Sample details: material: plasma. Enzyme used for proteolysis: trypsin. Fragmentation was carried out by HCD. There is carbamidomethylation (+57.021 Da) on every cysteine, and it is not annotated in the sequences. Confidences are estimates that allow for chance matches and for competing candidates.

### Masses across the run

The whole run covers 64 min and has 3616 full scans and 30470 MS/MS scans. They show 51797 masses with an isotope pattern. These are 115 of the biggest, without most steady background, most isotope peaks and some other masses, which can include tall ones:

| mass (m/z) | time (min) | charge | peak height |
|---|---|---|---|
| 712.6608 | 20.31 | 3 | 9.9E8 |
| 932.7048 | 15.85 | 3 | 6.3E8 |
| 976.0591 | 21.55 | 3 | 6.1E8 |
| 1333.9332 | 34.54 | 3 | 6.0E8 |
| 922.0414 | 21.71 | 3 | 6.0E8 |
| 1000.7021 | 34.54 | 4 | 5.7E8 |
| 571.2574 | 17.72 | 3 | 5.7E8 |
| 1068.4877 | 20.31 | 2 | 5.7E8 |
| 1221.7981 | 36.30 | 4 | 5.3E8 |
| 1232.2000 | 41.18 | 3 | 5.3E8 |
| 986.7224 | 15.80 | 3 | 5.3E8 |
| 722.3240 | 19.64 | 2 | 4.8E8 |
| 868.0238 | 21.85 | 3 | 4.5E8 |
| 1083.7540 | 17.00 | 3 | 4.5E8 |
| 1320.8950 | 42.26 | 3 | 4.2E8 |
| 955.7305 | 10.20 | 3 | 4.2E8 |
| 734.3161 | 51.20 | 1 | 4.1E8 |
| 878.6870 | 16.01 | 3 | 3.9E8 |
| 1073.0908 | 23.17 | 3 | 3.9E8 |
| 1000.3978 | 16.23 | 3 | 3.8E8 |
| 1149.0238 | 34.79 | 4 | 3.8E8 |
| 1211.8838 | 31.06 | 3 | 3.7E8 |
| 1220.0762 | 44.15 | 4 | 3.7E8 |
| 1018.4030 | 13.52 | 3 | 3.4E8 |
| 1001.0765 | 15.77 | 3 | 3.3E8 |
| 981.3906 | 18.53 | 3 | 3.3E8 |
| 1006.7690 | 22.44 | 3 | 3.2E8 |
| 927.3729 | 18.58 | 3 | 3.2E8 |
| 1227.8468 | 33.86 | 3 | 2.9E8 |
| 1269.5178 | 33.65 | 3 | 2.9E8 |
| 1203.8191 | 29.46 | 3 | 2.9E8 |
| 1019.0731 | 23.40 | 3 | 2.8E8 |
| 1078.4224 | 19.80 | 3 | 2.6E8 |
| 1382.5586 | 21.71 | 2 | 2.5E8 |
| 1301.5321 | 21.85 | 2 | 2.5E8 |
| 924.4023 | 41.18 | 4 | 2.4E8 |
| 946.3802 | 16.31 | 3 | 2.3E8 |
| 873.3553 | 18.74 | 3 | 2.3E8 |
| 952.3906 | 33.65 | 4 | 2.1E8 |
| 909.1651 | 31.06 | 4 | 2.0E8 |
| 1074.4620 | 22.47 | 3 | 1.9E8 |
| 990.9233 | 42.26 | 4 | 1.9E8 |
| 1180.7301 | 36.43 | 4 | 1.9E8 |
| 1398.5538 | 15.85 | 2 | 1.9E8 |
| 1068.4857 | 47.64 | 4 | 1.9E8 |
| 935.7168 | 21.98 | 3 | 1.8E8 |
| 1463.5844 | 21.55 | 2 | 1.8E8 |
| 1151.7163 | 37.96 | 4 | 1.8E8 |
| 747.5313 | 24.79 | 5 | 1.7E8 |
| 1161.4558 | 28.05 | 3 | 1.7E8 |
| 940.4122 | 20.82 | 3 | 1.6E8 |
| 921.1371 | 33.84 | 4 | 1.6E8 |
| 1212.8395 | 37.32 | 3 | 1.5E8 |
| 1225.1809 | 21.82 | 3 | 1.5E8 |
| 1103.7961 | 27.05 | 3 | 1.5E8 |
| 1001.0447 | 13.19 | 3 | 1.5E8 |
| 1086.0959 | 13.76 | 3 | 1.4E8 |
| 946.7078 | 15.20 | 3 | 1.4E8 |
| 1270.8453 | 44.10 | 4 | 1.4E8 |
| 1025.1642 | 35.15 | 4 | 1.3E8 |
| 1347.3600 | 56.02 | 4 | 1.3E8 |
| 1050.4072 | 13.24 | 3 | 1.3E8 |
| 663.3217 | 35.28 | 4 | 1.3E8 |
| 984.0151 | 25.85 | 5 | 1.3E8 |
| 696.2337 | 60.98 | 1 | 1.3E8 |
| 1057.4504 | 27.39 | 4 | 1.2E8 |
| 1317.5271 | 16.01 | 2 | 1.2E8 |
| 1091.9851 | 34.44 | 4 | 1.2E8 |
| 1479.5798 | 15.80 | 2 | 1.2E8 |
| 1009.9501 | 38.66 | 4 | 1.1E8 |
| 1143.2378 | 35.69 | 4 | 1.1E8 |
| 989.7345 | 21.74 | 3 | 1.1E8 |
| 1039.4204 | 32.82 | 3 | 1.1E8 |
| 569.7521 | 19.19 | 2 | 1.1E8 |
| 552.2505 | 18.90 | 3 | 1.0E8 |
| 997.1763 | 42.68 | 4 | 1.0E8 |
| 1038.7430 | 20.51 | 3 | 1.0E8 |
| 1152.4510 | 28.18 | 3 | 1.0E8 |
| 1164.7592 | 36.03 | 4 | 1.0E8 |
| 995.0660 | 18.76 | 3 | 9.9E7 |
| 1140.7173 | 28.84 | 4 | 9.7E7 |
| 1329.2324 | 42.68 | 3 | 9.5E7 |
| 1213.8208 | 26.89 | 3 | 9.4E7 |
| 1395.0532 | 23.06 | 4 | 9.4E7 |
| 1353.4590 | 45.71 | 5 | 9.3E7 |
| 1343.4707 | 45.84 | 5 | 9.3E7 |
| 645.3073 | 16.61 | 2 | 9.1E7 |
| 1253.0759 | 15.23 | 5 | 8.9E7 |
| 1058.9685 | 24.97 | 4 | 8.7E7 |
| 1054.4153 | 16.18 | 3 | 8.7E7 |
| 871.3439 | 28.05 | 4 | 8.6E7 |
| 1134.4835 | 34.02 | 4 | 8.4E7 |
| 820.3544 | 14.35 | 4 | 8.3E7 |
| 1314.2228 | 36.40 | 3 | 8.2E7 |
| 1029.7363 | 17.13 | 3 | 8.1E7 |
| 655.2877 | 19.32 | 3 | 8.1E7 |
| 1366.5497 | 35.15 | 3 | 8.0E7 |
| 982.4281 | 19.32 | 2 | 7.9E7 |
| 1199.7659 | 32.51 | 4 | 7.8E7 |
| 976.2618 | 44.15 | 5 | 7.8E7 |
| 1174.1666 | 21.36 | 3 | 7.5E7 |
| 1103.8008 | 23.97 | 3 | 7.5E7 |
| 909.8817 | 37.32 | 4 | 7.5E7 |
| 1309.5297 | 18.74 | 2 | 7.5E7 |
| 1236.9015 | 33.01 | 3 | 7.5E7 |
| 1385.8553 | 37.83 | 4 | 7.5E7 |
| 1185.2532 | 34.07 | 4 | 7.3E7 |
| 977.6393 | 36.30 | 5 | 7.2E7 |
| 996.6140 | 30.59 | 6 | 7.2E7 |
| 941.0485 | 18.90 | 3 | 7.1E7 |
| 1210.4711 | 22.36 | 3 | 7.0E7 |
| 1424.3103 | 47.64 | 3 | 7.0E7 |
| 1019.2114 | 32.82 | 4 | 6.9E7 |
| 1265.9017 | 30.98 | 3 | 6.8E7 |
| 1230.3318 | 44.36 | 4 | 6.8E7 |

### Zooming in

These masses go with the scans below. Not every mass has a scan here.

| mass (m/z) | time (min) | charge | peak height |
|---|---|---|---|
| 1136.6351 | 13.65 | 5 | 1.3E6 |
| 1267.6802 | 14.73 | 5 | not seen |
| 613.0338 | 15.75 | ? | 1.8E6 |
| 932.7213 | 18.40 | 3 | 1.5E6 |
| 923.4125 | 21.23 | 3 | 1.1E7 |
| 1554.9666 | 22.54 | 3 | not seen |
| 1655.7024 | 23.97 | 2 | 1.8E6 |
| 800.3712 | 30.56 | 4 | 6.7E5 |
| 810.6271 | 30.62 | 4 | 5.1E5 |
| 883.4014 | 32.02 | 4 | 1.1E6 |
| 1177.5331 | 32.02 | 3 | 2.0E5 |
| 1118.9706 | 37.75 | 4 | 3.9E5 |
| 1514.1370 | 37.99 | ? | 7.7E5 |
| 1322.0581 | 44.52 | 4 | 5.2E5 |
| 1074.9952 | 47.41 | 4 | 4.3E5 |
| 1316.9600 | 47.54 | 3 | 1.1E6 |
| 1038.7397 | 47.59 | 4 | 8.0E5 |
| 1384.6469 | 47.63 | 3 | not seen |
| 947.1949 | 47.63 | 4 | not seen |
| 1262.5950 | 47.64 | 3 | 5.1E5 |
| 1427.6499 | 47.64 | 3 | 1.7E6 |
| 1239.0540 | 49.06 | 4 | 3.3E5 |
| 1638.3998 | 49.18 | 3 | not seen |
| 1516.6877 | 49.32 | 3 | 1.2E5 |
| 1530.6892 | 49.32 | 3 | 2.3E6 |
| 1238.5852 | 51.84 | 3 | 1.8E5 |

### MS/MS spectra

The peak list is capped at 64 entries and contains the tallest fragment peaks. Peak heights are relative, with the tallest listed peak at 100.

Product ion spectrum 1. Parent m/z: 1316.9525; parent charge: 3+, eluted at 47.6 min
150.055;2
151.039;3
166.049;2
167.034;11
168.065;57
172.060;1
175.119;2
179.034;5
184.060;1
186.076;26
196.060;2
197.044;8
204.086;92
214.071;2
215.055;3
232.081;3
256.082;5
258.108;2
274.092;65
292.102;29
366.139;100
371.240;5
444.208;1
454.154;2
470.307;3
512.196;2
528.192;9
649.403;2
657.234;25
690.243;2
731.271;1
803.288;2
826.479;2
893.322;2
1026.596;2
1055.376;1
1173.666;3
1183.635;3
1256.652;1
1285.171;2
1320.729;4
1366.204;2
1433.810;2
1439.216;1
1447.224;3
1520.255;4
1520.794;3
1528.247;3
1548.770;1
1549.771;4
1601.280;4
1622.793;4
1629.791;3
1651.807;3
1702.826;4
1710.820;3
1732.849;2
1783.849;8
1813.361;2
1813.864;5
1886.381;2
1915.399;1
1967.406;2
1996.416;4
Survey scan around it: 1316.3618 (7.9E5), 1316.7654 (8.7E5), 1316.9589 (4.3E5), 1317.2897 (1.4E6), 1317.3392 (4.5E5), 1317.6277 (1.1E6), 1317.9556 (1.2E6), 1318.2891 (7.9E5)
ID: VSNQTLSLFFTVLQDVPVR, glycosylated (about 1785 Da of glycan, composition uncertain), taking the precursor as the M+1 isotope peak 90%
Interpreted peaks: oxonium HexNAc-2H2O (168.07), y1 (175.12), oxonium HexNAc-H2O (186.08), oxonium HexNAc (204.09), oxonium HexHexNAc (366.14), y3 (371.24), y4 (470.31), oxonium Hex2HexNAc (528.19), y7 (826.48), y9 (1026.60), y10 (1173.67), Y1++ (1183.64), Y2++ (1285.17), y11 (1320.73), Y3++ (1366.20), y12 (1433.81), Y4++ (1447.22), Y5++ (1528.25)

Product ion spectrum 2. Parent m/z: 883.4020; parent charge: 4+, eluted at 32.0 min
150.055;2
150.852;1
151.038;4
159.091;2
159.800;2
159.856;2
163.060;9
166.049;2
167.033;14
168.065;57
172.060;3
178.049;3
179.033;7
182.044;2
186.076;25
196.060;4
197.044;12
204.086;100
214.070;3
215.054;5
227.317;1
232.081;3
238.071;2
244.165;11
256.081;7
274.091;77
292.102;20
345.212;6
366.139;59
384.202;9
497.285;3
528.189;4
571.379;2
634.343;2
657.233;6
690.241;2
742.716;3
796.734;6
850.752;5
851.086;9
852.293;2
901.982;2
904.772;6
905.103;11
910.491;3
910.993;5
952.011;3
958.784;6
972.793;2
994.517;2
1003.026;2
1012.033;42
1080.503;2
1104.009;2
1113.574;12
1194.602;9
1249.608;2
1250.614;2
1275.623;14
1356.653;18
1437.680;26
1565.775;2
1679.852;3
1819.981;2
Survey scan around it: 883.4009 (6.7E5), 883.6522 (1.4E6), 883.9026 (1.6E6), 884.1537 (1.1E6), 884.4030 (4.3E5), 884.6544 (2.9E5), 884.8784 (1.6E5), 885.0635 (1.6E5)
ID: VFHIHN[+1710.5977]ESWVLLTPK 90%
Interpreted peaks: imm W (159.09), oxonium HexNAc-2H2O (168.07), oxonium HexNAc-H2O (186.08), oxonium HexNAc (204.09), y2 (244.17), oxonium NeuAc-H2O (274.09), oxonium NeuAc (292.10), y3 (345.21), oxonium HexHexNAc (366.14), b3 (384.20), b4 (497.29), oxonium Hex2HexNAc (528.19), y5 (571.38), b5 (634.34), oxonium HexHexNAcNeuAc (657.23), Y2+++ (742.72), Y3+++ (796.73), Y4+++ (850.75), Y4+++ isotope (851.09), Y5+++ (904.77), Y5+++ isotope (905.10), Y0++ (910.49), Y0++ isotope (910.99), Y1++ (1012.03), Y2++ (1113.57), Y3++ (1194.60), b10 (1249.61), b10 isotope (1250.61), Y4++ (1275.62), Y5++ (1356.65), Y0 (1819.98)

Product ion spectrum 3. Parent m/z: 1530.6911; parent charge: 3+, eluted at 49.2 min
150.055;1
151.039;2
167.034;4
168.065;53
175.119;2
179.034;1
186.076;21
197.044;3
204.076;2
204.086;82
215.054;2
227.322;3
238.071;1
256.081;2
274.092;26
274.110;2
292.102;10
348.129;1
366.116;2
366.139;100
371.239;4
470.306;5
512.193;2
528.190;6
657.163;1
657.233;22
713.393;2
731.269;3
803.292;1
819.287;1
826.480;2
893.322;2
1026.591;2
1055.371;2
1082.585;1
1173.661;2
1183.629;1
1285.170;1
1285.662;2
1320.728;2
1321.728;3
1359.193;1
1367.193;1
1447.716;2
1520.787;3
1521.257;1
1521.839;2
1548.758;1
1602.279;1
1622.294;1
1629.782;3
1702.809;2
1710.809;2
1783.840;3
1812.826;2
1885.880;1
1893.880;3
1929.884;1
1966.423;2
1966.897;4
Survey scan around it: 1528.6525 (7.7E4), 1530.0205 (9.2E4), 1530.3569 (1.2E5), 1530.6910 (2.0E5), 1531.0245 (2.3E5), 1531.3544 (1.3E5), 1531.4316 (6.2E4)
ID: VSN[+2424.8671]QTLSLFFTVLQDVPVR as its M+2 isotope 90%
Interpreted peaks: oxonium HexNAc-2H2O (168.07), y1 (175.12), oxonium HexNAc-H2O (186.08), oxonium HexNAc (204.09), oxonium NeuAc-H2O (274.09), oxonium NeuAc (292.10), oxonium HexHexNAc (366.14), y3 (371.24), y4 (470.31), oxonium HexHexNAcFuc (512.19), oxonium Hex2HexNAc (528.19), oxonium HexHexNAcNeuAc (657.23), y6 (713.39), y7 (826.48), y9 (1026.59), y10 (1173.66), Y1++ (1183.63), Y2++ (1285.17), Y2++ isotope (1285.66), y11 (1320.73), y11 isotope (1321.73)

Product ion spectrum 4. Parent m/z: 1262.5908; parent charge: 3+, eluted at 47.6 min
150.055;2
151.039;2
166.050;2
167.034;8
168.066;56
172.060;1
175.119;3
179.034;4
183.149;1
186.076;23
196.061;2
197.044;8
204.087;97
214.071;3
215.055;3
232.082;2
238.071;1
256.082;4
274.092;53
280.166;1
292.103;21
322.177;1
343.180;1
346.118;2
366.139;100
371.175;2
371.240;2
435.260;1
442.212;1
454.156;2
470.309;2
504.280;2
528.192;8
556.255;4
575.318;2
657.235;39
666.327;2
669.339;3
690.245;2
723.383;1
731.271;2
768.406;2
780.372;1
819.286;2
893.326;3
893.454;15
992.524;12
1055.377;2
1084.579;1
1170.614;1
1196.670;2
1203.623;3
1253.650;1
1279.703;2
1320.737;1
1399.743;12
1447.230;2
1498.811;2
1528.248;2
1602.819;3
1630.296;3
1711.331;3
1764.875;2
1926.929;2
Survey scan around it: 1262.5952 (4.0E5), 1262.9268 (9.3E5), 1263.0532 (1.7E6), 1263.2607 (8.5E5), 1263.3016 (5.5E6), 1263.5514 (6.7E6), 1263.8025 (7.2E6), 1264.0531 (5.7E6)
ID: VSNQTLSLFFTVLQDVPVR, glycosylated (about 1623 Da of glycan, composition uncertain) 90%
Interpreted peaks: oxonium HexNAc-2H2O (168.07), y1 (175.12), oxonium HexNAc-H2O (186.08), oxonium HexNAc (204.09), oxonium HexHexNAc (366.14), y3 (371.24), y4 (470.31), oxonium Hex2HexNAc (528.19), y11 (1320.74), Y4++ (1447.23), Y5++ (1528.25)

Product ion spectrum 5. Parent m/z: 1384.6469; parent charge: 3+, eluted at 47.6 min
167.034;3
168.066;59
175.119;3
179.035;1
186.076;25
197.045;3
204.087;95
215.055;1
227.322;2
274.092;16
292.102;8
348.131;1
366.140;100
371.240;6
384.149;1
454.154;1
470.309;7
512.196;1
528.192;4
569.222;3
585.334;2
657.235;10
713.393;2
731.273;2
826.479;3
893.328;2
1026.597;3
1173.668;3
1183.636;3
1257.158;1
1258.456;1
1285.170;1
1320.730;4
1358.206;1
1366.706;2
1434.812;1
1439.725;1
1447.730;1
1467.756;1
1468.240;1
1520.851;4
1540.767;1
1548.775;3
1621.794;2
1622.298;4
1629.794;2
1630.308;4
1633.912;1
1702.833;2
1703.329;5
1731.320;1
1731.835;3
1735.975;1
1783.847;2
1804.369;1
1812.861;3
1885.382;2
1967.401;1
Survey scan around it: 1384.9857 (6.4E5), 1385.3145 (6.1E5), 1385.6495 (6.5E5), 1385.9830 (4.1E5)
ID: VSNQTLSLFFTVLQDVPVR plus an N-glycan near 1988 Da; its composition is open, taking the precursor as the M+1 isotope peak 90%
Interpreted peaks: oxonium HexNAc-2H2O (168.07), y1 (175.12), oxonium HexNAc-H2O (186.08), oxonium HexNAc (204.09), oxonium HexHexNAc (366.14), y3 (371.24), y4 (470.31), oxonium Hex2HexNAc (528.19), y5 (585.33), y6 (713.39), y7 (826.48), y9 (1026.60), y10 (1173.67), Y1++ (1183.64), Y2++ (1285.17), y11 (1320.73), y13 (1520.85)

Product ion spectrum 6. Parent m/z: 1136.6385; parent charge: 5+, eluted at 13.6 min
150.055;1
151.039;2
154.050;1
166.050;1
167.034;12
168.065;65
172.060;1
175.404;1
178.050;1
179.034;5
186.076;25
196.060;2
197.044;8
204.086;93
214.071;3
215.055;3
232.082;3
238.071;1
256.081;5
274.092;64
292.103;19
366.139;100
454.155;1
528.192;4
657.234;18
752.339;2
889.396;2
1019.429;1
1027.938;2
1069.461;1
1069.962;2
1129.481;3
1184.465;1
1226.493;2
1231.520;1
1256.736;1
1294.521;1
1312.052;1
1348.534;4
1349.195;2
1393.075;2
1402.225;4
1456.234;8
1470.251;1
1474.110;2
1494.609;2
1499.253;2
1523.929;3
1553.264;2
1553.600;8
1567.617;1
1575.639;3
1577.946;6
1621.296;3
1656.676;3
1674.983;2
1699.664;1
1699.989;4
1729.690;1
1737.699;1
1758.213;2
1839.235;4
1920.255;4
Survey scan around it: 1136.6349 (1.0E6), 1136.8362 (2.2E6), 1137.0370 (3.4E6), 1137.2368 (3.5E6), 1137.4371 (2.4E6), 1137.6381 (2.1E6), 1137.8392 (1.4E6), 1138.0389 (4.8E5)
ID: no peptide assigned

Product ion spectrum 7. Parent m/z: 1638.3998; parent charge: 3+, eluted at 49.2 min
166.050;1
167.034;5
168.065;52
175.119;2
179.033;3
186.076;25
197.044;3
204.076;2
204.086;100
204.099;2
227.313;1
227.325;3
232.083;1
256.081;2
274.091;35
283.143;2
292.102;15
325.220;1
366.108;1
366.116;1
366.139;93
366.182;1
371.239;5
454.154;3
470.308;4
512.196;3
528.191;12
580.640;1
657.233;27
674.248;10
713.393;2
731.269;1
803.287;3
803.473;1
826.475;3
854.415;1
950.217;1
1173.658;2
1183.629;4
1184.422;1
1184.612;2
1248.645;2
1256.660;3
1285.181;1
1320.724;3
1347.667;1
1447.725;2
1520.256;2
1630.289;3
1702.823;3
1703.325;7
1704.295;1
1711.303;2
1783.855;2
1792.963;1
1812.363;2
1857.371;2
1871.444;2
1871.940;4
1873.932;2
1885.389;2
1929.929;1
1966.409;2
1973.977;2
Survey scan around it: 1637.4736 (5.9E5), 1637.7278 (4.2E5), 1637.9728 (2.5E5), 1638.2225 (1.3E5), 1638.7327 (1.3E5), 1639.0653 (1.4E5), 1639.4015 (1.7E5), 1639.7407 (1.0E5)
ID: VSN[+2748.9728]QTLSLFFTVLQDVPVR as its M+1 isotope 90%
Interpreted peaks: oxonium HexNAc-2H2O (168.07), y1 (175.12), oxonium HexNAc-H2O (186.08), oxonium HexNAc (204.09), oxonium NeuAc-H2O (274.09), oxonium NeuAc (292.10), oxonium HexHexNAc (366.14), y3 (371.24), y4 (470.31), oxonium HexHexNAcFuc (512.20), oxonium Hex2HexNAc (528.19), oxonium HexHexNAcNeuAc (657.23), y6 (713.39), y7 (826.48), y10 (1173.66), Y1++ (1183.63), Y1+Fuc++ (1256.66), Y2++ (1285.18), y11 (1320.72)

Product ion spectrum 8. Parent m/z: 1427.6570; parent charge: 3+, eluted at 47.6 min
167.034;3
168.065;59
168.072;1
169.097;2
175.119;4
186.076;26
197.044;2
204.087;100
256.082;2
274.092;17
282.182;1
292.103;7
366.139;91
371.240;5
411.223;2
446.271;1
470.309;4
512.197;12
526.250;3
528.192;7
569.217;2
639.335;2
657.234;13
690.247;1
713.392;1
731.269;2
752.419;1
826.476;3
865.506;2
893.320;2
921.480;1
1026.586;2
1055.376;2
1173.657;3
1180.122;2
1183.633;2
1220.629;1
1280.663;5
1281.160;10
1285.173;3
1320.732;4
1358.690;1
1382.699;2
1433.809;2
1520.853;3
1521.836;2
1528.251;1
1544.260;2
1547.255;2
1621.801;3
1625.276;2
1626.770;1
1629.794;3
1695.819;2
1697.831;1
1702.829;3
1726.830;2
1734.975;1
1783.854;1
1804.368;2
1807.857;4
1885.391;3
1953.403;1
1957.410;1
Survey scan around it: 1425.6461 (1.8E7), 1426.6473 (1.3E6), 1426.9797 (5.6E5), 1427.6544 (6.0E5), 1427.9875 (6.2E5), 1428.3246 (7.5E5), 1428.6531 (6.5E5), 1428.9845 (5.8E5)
ID: VSNQTLSLFFTVLQDVPVR plus an N-glycan near 2118 Da; its composition is open 90%
Interpreted peaks: oxonium HexNAc-2H2O (168.07), b2-H2O (169.10), y1 (175.12), oxonium HexNAc-H2O (186.08), oxonium HexNAc (204.09), oxonium HexHexNAc (366.14), y3 (371.24), internal-DVPV (411.22), y4 (470.31), oxonium HexHexNAcFuc (512.20), oxonium Hex2HexNAc (528.19), y6 (713.39), y13-NH3++ (752.42), y7 (826.48), y9 (1026.59), y10 (1173.66), Y1++ (1183.63), b11-H2O (1220.63), Y2++ (1285.17), y11 (1320.73), y12 (1433.81), y13 (1520.85), Y5++ (1528.25), y15 (1734.98)

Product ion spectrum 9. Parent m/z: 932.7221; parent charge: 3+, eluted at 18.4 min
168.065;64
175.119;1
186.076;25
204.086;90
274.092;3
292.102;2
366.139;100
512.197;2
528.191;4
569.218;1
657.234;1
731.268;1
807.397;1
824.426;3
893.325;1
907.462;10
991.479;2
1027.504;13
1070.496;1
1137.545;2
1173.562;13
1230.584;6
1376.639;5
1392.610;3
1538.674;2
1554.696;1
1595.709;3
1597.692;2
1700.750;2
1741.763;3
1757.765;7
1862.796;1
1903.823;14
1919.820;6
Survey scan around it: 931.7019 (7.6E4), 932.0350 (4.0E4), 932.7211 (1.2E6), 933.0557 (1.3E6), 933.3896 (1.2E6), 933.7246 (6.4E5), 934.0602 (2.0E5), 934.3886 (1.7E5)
ID: not identified

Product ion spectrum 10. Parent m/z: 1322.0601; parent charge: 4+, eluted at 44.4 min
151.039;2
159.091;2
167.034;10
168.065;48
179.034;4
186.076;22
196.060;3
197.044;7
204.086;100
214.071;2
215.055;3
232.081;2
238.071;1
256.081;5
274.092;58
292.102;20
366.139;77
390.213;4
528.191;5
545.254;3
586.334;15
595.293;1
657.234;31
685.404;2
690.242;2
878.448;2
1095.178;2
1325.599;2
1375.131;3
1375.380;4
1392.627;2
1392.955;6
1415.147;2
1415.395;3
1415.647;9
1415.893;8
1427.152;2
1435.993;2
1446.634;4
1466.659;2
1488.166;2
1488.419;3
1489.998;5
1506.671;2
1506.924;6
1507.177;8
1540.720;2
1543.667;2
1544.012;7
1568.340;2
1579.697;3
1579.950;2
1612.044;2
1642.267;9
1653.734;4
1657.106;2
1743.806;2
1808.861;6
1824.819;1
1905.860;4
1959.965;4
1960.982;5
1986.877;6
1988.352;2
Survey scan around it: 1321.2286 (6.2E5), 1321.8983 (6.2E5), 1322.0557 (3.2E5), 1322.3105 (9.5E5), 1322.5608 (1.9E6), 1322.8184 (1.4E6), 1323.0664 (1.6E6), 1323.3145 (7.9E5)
ID: no peptide assigned

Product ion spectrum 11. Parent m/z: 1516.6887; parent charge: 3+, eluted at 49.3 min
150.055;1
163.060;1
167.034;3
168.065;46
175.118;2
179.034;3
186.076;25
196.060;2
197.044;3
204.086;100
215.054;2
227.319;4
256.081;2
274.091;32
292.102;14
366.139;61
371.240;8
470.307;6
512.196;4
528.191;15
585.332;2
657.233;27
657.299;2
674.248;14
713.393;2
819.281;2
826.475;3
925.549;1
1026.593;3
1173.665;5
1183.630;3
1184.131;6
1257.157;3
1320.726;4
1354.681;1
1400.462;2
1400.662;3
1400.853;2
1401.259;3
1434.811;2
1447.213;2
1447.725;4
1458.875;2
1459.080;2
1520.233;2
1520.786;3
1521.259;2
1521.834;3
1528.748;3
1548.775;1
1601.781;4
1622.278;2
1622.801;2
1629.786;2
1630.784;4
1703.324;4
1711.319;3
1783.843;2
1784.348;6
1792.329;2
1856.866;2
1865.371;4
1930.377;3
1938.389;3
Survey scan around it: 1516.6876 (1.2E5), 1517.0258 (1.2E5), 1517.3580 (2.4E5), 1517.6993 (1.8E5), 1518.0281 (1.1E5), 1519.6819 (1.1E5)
ID: VSN[+2383.8406]QTLSLFFTVLQDVPVR as its M+1 isotope 90%
Interpreted peaks: oxonium HexNAc-2H2O (168.07), y1 (175.12), oxonium HexNAc-H2O (186.08), oxonium HexNAc (204.09), oxonium NeuAc-H2O (274.09), oxonium NeuAc (292.10), oxonium HexHexNAc (366.14), y3 (371.24), y4 (470.31), oxonium HexHexNAcFuc (512.20), oxonium Hex2HexNAc (528.19), y5 (585.33), oxonium HexHexNAcNeuAc (657.23), y6 (713.39), y7 (826.48), y8 (925.55), y9 (1026.59), y10 (1173.67), Y1++ (1183.63), Y1++ isotope (1184.13), y11 (1320.73), Y4++ (1447.21), Y4++ isotope (1447.73)

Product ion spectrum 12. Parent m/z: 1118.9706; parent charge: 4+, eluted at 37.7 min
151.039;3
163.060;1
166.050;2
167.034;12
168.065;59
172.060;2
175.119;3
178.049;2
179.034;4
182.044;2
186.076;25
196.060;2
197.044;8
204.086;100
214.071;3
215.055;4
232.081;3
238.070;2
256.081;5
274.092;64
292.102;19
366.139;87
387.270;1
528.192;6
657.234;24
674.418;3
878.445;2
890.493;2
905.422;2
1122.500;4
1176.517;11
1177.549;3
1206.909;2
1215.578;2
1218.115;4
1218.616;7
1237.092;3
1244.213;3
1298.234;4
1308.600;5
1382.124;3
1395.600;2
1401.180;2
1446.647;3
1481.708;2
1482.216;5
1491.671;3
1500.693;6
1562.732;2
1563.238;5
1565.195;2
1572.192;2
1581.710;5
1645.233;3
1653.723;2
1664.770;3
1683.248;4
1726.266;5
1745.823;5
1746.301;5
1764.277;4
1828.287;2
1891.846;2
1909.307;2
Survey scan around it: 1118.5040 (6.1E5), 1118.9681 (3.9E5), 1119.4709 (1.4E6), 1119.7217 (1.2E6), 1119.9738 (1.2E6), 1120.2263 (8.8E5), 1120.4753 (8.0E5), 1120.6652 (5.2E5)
ID: FNTTYINIGSSYFPEHGYFR carrying about 2060 Da of N-glycan of unsettled composition 90%
Interpreted peaks: oxonium HexNAc-2H2O (168.07), y1 (175.12), oxonium HexNAc-H2O (186.08), oxonium HexNAc (204.09), oxonium NeuAc-H2O (274.09), oxonium NeuAc (292.10), oxonium HexHexNAc (366.14), oxonium Hex2HexNAc (528.19), oxonium HexHexNAcNeuAc (657.23), y7 (905.42), y9 (1215.58), Y1++ (1308.60), y12 (1446.65), b13-NH3 (1491.67), Y4++ (1572.19)

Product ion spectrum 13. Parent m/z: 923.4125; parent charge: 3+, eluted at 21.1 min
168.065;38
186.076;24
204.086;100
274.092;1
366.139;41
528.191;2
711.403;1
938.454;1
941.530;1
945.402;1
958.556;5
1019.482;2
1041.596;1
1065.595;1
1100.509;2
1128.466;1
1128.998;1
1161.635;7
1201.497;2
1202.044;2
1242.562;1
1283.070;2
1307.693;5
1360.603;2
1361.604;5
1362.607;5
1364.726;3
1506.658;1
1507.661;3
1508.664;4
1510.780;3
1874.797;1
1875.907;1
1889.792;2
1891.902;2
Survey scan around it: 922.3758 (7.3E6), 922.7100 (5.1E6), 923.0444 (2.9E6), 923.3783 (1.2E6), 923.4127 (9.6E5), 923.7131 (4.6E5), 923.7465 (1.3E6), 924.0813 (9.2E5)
ID: unidentified

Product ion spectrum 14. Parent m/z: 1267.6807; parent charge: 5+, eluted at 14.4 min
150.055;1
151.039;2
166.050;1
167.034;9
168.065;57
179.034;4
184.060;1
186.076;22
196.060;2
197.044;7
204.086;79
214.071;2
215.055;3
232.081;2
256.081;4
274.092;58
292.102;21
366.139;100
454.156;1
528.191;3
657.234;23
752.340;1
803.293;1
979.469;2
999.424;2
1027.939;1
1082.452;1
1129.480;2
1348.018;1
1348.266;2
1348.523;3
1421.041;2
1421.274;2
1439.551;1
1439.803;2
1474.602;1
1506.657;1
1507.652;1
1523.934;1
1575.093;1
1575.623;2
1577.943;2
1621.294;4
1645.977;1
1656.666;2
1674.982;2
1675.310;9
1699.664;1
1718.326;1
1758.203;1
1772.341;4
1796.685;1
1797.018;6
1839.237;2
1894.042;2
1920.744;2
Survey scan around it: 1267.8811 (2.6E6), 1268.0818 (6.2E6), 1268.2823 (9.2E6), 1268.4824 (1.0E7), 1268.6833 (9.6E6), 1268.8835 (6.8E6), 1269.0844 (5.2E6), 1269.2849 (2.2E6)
ID: unidentified

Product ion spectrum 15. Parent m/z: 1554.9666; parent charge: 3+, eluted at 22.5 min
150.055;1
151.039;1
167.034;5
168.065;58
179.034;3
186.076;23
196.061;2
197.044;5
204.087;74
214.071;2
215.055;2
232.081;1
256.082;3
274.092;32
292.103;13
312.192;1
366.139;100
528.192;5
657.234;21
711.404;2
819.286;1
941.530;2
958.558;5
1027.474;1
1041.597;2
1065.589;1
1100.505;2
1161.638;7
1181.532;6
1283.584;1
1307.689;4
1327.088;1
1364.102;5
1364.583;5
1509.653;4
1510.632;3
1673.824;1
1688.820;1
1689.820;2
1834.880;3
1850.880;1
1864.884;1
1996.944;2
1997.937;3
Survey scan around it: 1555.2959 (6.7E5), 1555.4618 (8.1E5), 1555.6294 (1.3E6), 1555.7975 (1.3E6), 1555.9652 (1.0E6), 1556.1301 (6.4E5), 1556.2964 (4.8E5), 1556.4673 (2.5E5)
ID: TPLTAN[+3704.3121]ITK 90%
Interpreted peaks: oxonium HexNAc-2H2O (168.07), oxonium HexNAc-H2O (186.08), oxonium HexNAc (204.09), oxonium NeuAc-H2O (274.09), oxonium NeuAc (292.10), b3 (312.19), oxonium HexHexNAc (366.14), oxonium Hex2HexNAc (528.19), oxonium HexHexNAcNeuAc (657.23), b7 (711.40), Y0 (958.56), Y1 (1161.64), Y1+Fuc (1307.69), Y4 (1688.82), Y4 isotope (1689.82), Y5 (1850.88)

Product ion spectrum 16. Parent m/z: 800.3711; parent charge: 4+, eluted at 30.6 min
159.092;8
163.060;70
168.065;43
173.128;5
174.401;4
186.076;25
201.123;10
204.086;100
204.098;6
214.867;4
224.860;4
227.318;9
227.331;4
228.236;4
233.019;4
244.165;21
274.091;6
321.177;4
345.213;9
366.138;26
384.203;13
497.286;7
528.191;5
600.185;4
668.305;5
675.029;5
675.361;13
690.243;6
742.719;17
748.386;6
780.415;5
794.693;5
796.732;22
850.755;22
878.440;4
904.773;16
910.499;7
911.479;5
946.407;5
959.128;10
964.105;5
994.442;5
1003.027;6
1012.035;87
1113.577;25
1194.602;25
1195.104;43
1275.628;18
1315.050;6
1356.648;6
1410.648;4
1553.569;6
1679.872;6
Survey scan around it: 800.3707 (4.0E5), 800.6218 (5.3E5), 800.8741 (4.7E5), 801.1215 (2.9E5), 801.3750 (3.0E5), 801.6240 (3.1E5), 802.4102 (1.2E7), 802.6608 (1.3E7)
ID: VFHIHN[+1378.4757]ESWVLLTPK 90%
Interpreted peaks: imm W (159.09), oxonium HexNAc-2H2O (168.07), oxonium HexNAc-H2O (186.08), oxonium HexNAc (204.09), y2 (244.17), y3 (345.21), oxonium HexHexNAc (366.14), b3 (384.20), b4 (497.29), oxonium Hex2HexNAc (528.19), Y1+++ (675.03), Y2+++ (742.72), b6 (748.39), Y3+++ (796.73), Y4+++ (850.76), Y5+++ (904.77), Y0++ (910.50), Y1++ (1012.04), Y2++ (1113.58), Y3++ (1194.60), Y3++ isotope (1195.10), Y4++ (1275.63), Y5++ (1356.65)

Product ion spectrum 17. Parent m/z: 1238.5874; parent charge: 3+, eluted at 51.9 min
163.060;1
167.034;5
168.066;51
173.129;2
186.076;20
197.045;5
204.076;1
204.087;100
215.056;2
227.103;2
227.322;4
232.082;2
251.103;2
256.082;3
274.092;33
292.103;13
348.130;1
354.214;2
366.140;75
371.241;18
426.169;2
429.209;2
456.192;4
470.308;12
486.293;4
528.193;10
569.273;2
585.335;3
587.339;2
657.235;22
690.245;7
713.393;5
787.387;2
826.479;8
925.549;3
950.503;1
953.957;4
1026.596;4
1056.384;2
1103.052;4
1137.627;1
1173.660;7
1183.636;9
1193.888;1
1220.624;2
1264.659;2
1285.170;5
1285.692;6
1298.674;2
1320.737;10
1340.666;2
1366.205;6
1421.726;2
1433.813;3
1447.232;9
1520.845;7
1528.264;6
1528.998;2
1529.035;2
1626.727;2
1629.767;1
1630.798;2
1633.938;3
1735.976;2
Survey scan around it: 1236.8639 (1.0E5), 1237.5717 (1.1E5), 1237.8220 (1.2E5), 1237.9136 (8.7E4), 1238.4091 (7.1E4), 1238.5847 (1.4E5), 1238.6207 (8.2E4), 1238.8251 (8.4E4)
ID: VSN[+1548.5448]QTLSLFFTVLQDVPVR as its M+2 isotope 90%
Interpreted peaks: oxonium HexNAc-2H2O (168.07), oxonium HexNAc-H2O (186.08), oxonium HexNAc (204.09), oxonium NeuAc-H2O (274.09), oxonium NeuAc (292.10), y3-NH3 (354.21), oxonium HexHexNAc (366.14), y3 (371.24), b4 (429.21), y4 (470.31), oxonium Hex2HexNAc (528.19), y5 (585.34), y10++ (587.34), oxonium HexHexNAcNeuAc (657.24), y6 (713.39), y7 (826.48), y8 (925.55), y9 (1026.60), y10 (1173.66), Y1++ (1183.64), b11-H2O (1220.62), Y2++ (1285.17), y11 (1320.74), Y3++ (1366.21), y12 (1433.81), Y4++ (1447.23), y13 (1520.85), Y5++ (1528.26), y14 (1633.94)

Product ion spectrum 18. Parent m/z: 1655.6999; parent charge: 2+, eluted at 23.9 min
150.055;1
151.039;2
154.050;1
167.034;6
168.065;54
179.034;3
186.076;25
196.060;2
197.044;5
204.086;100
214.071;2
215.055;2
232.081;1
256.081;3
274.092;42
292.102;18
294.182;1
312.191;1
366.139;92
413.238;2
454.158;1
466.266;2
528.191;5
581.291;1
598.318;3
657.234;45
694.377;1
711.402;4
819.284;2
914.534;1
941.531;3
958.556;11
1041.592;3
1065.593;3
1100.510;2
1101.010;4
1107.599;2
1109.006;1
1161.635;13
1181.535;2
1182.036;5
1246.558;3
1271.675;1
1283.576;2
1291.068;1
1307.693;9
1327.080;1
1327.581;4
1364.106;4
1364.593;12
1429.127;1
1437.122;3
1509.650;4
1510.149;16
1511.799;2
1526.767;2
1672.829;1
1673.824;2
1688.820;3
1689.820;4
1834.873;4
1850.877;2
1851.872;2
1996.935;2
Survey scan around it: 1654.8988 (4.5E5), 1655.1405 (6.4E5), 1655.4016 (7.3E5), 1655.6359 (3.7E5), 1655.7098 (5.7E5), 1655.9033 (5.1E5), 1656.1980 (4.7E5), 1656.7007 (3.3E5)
ID: TPLTAN[+2350.8304]ITK as its M+1 isotope 90%
Interpreted peaks: oxonium HexNAc-2H2O (168.07), oxonium HexNAc-H2O (186.08), oxonium HexNAc (204.09), oxonium NeuAc-H2O (274.09), oxonium NeuAc (292.10), b3-H2O (294.18), b3 (312.19), oxonium HexHexNAc (366.14), b4 (413.24), b5-H2O (466.27), oxonium Hex2HexNAc (528.19), b6-NH3 (581.29), b6 (598.32), oxonium HexHexNAcNeuAc (657.23), b7-NH3 (694.38), b7 (711.40), Y0 (958.56), Y1 (1161.64), Y1+Fuc (1307.69), Y3 (1526.77), Y4 (1688.82), Y4 isotope (1689.82), Y5 (1850.88), Y5 isotope (1851.87)

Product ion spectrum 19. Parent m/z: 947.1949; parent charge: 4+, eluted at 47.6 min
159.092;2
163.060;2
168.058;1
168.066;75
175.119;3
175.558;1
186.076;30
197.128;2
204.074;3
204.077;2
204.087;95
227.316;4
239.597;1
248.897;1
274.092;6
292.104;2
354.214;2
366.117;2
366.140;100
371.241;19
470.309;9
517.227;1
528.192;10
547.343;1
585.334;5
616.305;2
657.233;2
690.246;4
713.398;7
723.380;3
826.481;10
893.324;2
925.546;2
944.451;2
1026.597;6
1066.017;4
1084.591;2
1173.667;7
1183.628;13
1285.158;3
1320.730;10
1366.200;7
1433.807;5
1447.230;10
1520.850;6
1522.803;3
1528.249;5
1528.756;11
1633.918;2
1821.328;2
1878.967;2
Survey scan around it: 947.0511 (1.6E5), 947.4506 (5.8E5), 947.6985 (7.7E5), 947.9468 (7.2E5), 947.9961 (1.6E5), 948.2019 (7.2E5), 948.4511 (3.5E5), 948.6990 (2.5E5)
ID: VSNQTLSLFFTVLQDVPVR with an N-glycan of about 1623 Da, composition not settled 90%
Interpreted peaks: oxonium HexNAc-2H2O (168.07), y1 (175.12), oxonium HexNAc-H2O (186.08), internal-VP (197.13), oxonium HexNAc (204.09), y3-NH3 (354.21), oxonium HexHexNAc (366.14), y3 (371.24), y4 (470.31), oxonium Hex2HexNAc (528.19), y5 (585.33), y6 (713.40), y7 (826.48), y8 (925.55), y9 (1026.60), y10 (1173.67), Y1++ (1183.63), Y2++ (1285.16), y11 (1320.73), Y3++ (1366.20), y12 (1433.81), Y4++ (1447.23), y13 (1520.85), Y5++ (1528.25), Y5++ isotope (1528.76), y14 (1633.92)

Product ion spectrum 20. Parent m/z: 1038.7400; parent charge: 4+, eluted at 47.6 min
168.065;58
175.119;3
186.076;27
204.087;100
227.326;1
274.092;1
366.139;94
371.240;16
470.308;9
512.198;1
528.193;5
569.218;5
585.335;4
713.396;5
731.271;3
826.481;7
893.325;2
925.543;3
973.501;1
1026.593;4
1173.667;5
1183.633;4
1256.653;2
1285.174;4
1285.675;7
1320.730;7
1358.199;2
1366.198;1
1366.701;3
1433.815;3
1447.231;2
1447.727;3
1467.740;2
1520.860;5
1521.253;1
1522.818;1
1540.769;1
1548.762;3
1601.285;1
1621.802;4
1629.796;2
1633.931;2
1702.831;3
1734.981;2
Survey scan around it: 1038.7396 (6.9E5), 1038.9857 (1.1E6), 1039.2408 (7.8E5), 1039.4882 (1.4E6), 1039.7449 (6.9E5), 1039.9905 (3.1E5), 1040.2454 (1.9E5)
ID: VSNQTLSLFFTVLQDVPVR, glycosylated (about 1988 Da of glycan, composition uncertain), taking the precursor as the M+1 isotope peak 90%
Interpreted peaks: oxonium HexNAc-2H2O (168.07), y1 (175.12), oxonium HexNAc-H2O (186.08), oxonium HexNAc (204.09), oxonium HexHexNAc (366.14), y3 (371.24), y4 (470.31), oxonium Hex2HexNAc (528.19), y5 (585.34), y6 (713.40), y7 (826.48), y8 (925.54), b9-NH3 (973.50), y9 (1026.59), y10 (1173.67), Y1++ (1183.63), Y2++ (1285.17), Y2++ isotope (1285.68), y11 (1320.73), Y3++ (1366.20), Y3++ isotope (1366.70), y12 (1433.82), Y4++ (1447.23), Y4++ isotope (1447.73), y13 (1520.86), y14 (1633.93), y15 (1734.98)

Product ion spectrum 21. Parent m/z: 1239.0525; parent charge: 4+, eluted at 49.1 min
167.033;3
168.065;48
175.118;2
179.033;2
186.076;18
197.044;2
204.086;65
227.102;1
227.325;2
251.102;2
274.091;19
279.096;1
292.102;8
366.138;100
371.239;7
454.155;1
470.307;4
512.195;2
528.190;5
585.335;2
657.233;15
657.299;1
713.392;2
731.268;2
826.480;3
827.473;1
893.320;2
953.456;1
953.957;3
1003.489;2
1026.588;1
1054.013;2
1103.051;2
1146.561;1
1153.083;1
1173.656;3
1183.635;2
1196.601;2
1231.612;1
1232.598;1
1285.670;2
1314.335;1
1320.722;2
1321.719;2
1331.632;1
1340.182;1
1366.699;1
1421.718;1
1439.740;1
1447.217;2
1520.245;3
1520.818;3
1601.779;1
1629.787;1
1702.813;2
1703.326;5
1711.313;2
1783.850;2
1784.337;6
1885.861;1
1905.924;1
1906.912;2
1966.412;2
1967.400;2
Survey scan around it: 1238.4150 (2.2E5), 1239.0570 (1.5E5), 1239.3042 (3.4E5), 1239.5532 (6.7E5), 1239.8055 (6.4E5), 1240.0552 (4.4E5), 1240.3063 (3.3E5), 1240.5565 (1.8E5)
ID: VSN[+2789.9993]QTLSLFFTVLQDVPVR 90%
Interpreted peaks: oxonium HexNAc-2H2O (168.07), y1 (175.12), oxonium HexNAc-H2O (186.08), oxonium HexNAc (204.09), oxonium NeuAc-H2O (274.09), oxonium NeuAc (292.10), oxonium HexHexNAc (366.14), y3 (371.24), y4 (470.31), oxonium HexHexNAcFuc (512.20), oxonium Hex2HexNAc (528.19), y5 (585.34), oxonium HexHexNAcNeuAc (657.23), y6 (713.39), y7 (826.48), y9 (1026.59), y10 (1173.66), Y1++ (1183.64), y11 (1320.72), y11 isotope (1321.72), Y4++ (1447.22), y13 (1520.82)

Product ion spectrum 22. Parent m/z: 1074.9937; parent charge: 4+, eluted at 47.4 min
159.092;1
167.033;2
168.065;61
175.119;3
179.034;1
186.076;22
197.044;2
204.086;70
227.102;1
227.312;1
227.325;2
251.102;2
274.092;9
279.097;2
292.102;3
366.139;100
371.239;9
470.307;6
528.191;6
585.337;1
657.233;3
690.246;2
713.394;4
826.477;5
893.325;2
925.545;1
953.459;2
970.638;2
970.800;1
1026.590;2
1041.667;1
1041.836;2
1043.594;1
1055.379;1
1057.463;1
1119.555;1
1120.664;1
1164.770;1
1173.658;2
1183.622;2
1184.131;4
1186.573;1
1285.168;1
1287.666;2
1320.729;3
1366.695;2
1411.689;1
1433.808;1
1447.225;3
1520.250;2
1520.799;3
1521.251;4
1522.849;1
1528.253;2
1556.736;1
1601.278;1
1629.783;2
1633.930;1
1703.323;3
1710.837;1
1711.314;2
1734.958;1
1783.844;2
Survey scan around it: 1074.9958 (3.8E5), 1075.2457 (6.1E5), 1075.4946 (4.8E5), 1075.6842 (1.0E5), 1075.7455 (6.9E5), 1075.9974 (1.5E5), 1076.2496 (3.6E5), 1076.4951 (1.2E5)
ID: VSNQTLSLFFTVLQDVPVR with an N-glycan of about 2134 Da, composition not settled 90%
Interpreted peaks: oxonium HexNAc-2H2O (168.07), y1 (175.12), oxonium HexNAc-H2O (186.08), oxonium HexNAc (204.09), oxonium HexHexNAc (366.14), y3 (371.24), y4 (470.31), oxonium Hex2HexNAc (528.19), y5 (585.34), y6 (713.39), y7 (826.48), y8 (925.55), y9 (1026.59), y10 (1173.66), Y1++ (1183.62), Y1++ isotope (1184.13), Y2++ (1285.17), y11 (1320.73), y12 (1433.81), Y4++ (1447.23), Y5++ (1528.25), y14 (1633.93)

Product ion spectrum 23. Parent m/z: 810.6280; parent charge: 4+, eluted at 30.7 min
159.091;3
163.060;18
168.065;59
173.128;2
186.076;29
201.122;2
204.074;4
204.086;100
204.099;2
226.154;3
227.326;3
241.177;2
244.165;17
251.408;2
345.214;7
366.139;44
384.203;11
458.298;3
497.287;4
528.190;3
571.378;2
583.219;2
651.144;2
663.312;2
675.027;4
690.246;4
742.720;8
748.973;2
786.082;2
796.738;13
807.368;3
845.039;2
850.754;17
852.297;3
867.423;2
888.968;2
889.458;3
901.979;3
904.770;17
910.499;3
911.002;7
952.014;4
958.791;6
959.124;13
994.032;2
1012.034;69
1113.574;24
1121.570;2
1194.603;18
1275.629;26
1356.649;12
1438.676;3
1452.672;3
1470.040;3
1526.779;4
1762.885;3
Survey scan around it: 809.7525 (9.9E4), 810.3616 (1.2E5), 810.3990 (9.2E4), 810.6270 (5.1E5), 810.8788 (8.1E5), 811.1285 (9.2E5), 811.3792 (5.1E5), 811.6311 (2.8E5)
ID: VFHIHN[+1419.5022]ESWVLLTPK 90%
Interpreted peaks: imm W (159.09), oxonium HexNAc-2H2O (168.07), oxonium HexNAc-H2O (186.08), oxonium HexNAc (204.09), y2-H2O (226.15), y2 (244.17), y3 (345.21), oxonium HexHexNAc (366.14), b3 (384.20), y4 (458.30), b4 (497.29), oxonium Hex2HexNAc (528.19), y5 (571.38), Y1+++ (675.03), Y2+++ (742.72), Y3+++ (796.74), Y4+++ (850.75), Y5+++ (904.77), Y0++ (910.50), Y0++ isotope (911.00), Y1++ (1012.03), Y2++ (1113.57), Y3++ (1194.60), Y4++ (1275.63), Y5++ (1356.65)

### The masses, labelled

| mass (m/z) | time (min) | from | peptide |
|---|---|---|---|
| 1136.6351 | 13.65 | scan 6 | unknown |
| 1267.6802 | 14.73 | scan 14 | unknown |
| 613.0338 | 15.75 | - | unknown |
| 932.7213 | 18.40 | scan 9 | unknown |
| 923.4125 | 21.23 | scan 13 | unknown |
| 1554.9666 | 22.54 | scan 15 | TPLTAN[+3704.3121]ITK |
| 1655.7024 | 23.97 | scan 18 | TPLTAN[+2350.8304]ITK as its M+1 isotope |
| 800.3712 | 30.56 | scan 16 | VFHIHN[+1378.4757]ESWVLLTPK |
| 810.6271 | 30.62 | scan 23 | VFHIHN[+1419.5022]ESWVLLTPK |
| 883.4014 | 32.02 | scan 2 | VFHIHN[+1710.5977]ESWVLLTPK |
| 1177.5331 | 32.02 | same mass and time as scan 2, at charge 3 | VFHIHN[+1710.5977]ESWVLLTPK |
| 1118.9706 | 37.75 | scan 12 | FNTTYINIGSSYFPEHGYFR carrying about 2060 Da of N-glycan of unsettled composition |
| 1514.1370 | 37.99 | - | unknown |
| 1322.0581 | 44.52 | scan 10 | unknown |
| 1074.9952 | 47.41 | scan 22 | VSNQTLSLFFTVLQDVPVR plus an N-glycan near 2134 Da; its composition is open |
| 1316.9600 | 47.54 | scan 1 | VSNQTLSLFFTVLQDVPVR, glycosylated (about 1785 Da of glycan, composition uncertain), taking the precursor as the M+1 isotope peak |
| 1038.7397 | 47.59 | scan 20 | VSNQTLSLFFTVLQDVPVR carrying about 1988 Da of N-glycan of unsettled composition, taking the precursor as the M+1 isotope peak |
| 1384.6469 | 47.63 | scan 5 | VSNQTLSLFFTVLQDVPVR plus an N-glycan near 1988 Da; its composition is open, taking the precursor as the M+1 isotope peak |
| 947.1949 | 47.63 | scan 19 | VSNQTLSLFFTVLQDVPVR with an N-glycan of about 1623 Da, composition not settled |
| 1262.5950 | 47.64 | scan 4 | VSNQTLSLFFTVLQDVPVR with an N-glycan of about 1623 Da, composition not settled |
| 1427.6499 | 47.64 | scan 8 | VSNQTLSLFFTVLQDVPVR, glycosylated (about 2118 Da of glycan, composition uncertain) |
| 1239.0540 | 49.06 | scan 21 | VSN[+2789.9993]QTLSLFFTVLQDVPVR |
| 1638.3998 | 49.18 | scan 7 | VSN[+2748.9728]QTLSLFFTVLQDVPVR as its M+1 isotope |
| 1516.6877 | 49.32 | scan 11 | VSN[+2383.8406]QTLSLFFTVLQDVPVR as its M+1 isotope |
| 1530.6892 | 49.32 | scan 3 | VSN[+2424.8671]QTLSLFFTVLQDVPVR as its M+2 isotope |
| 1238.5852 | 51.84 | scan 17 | VSN[+1548.5448]QTLSLFFTVLQDVPVR as its M+2 isotope |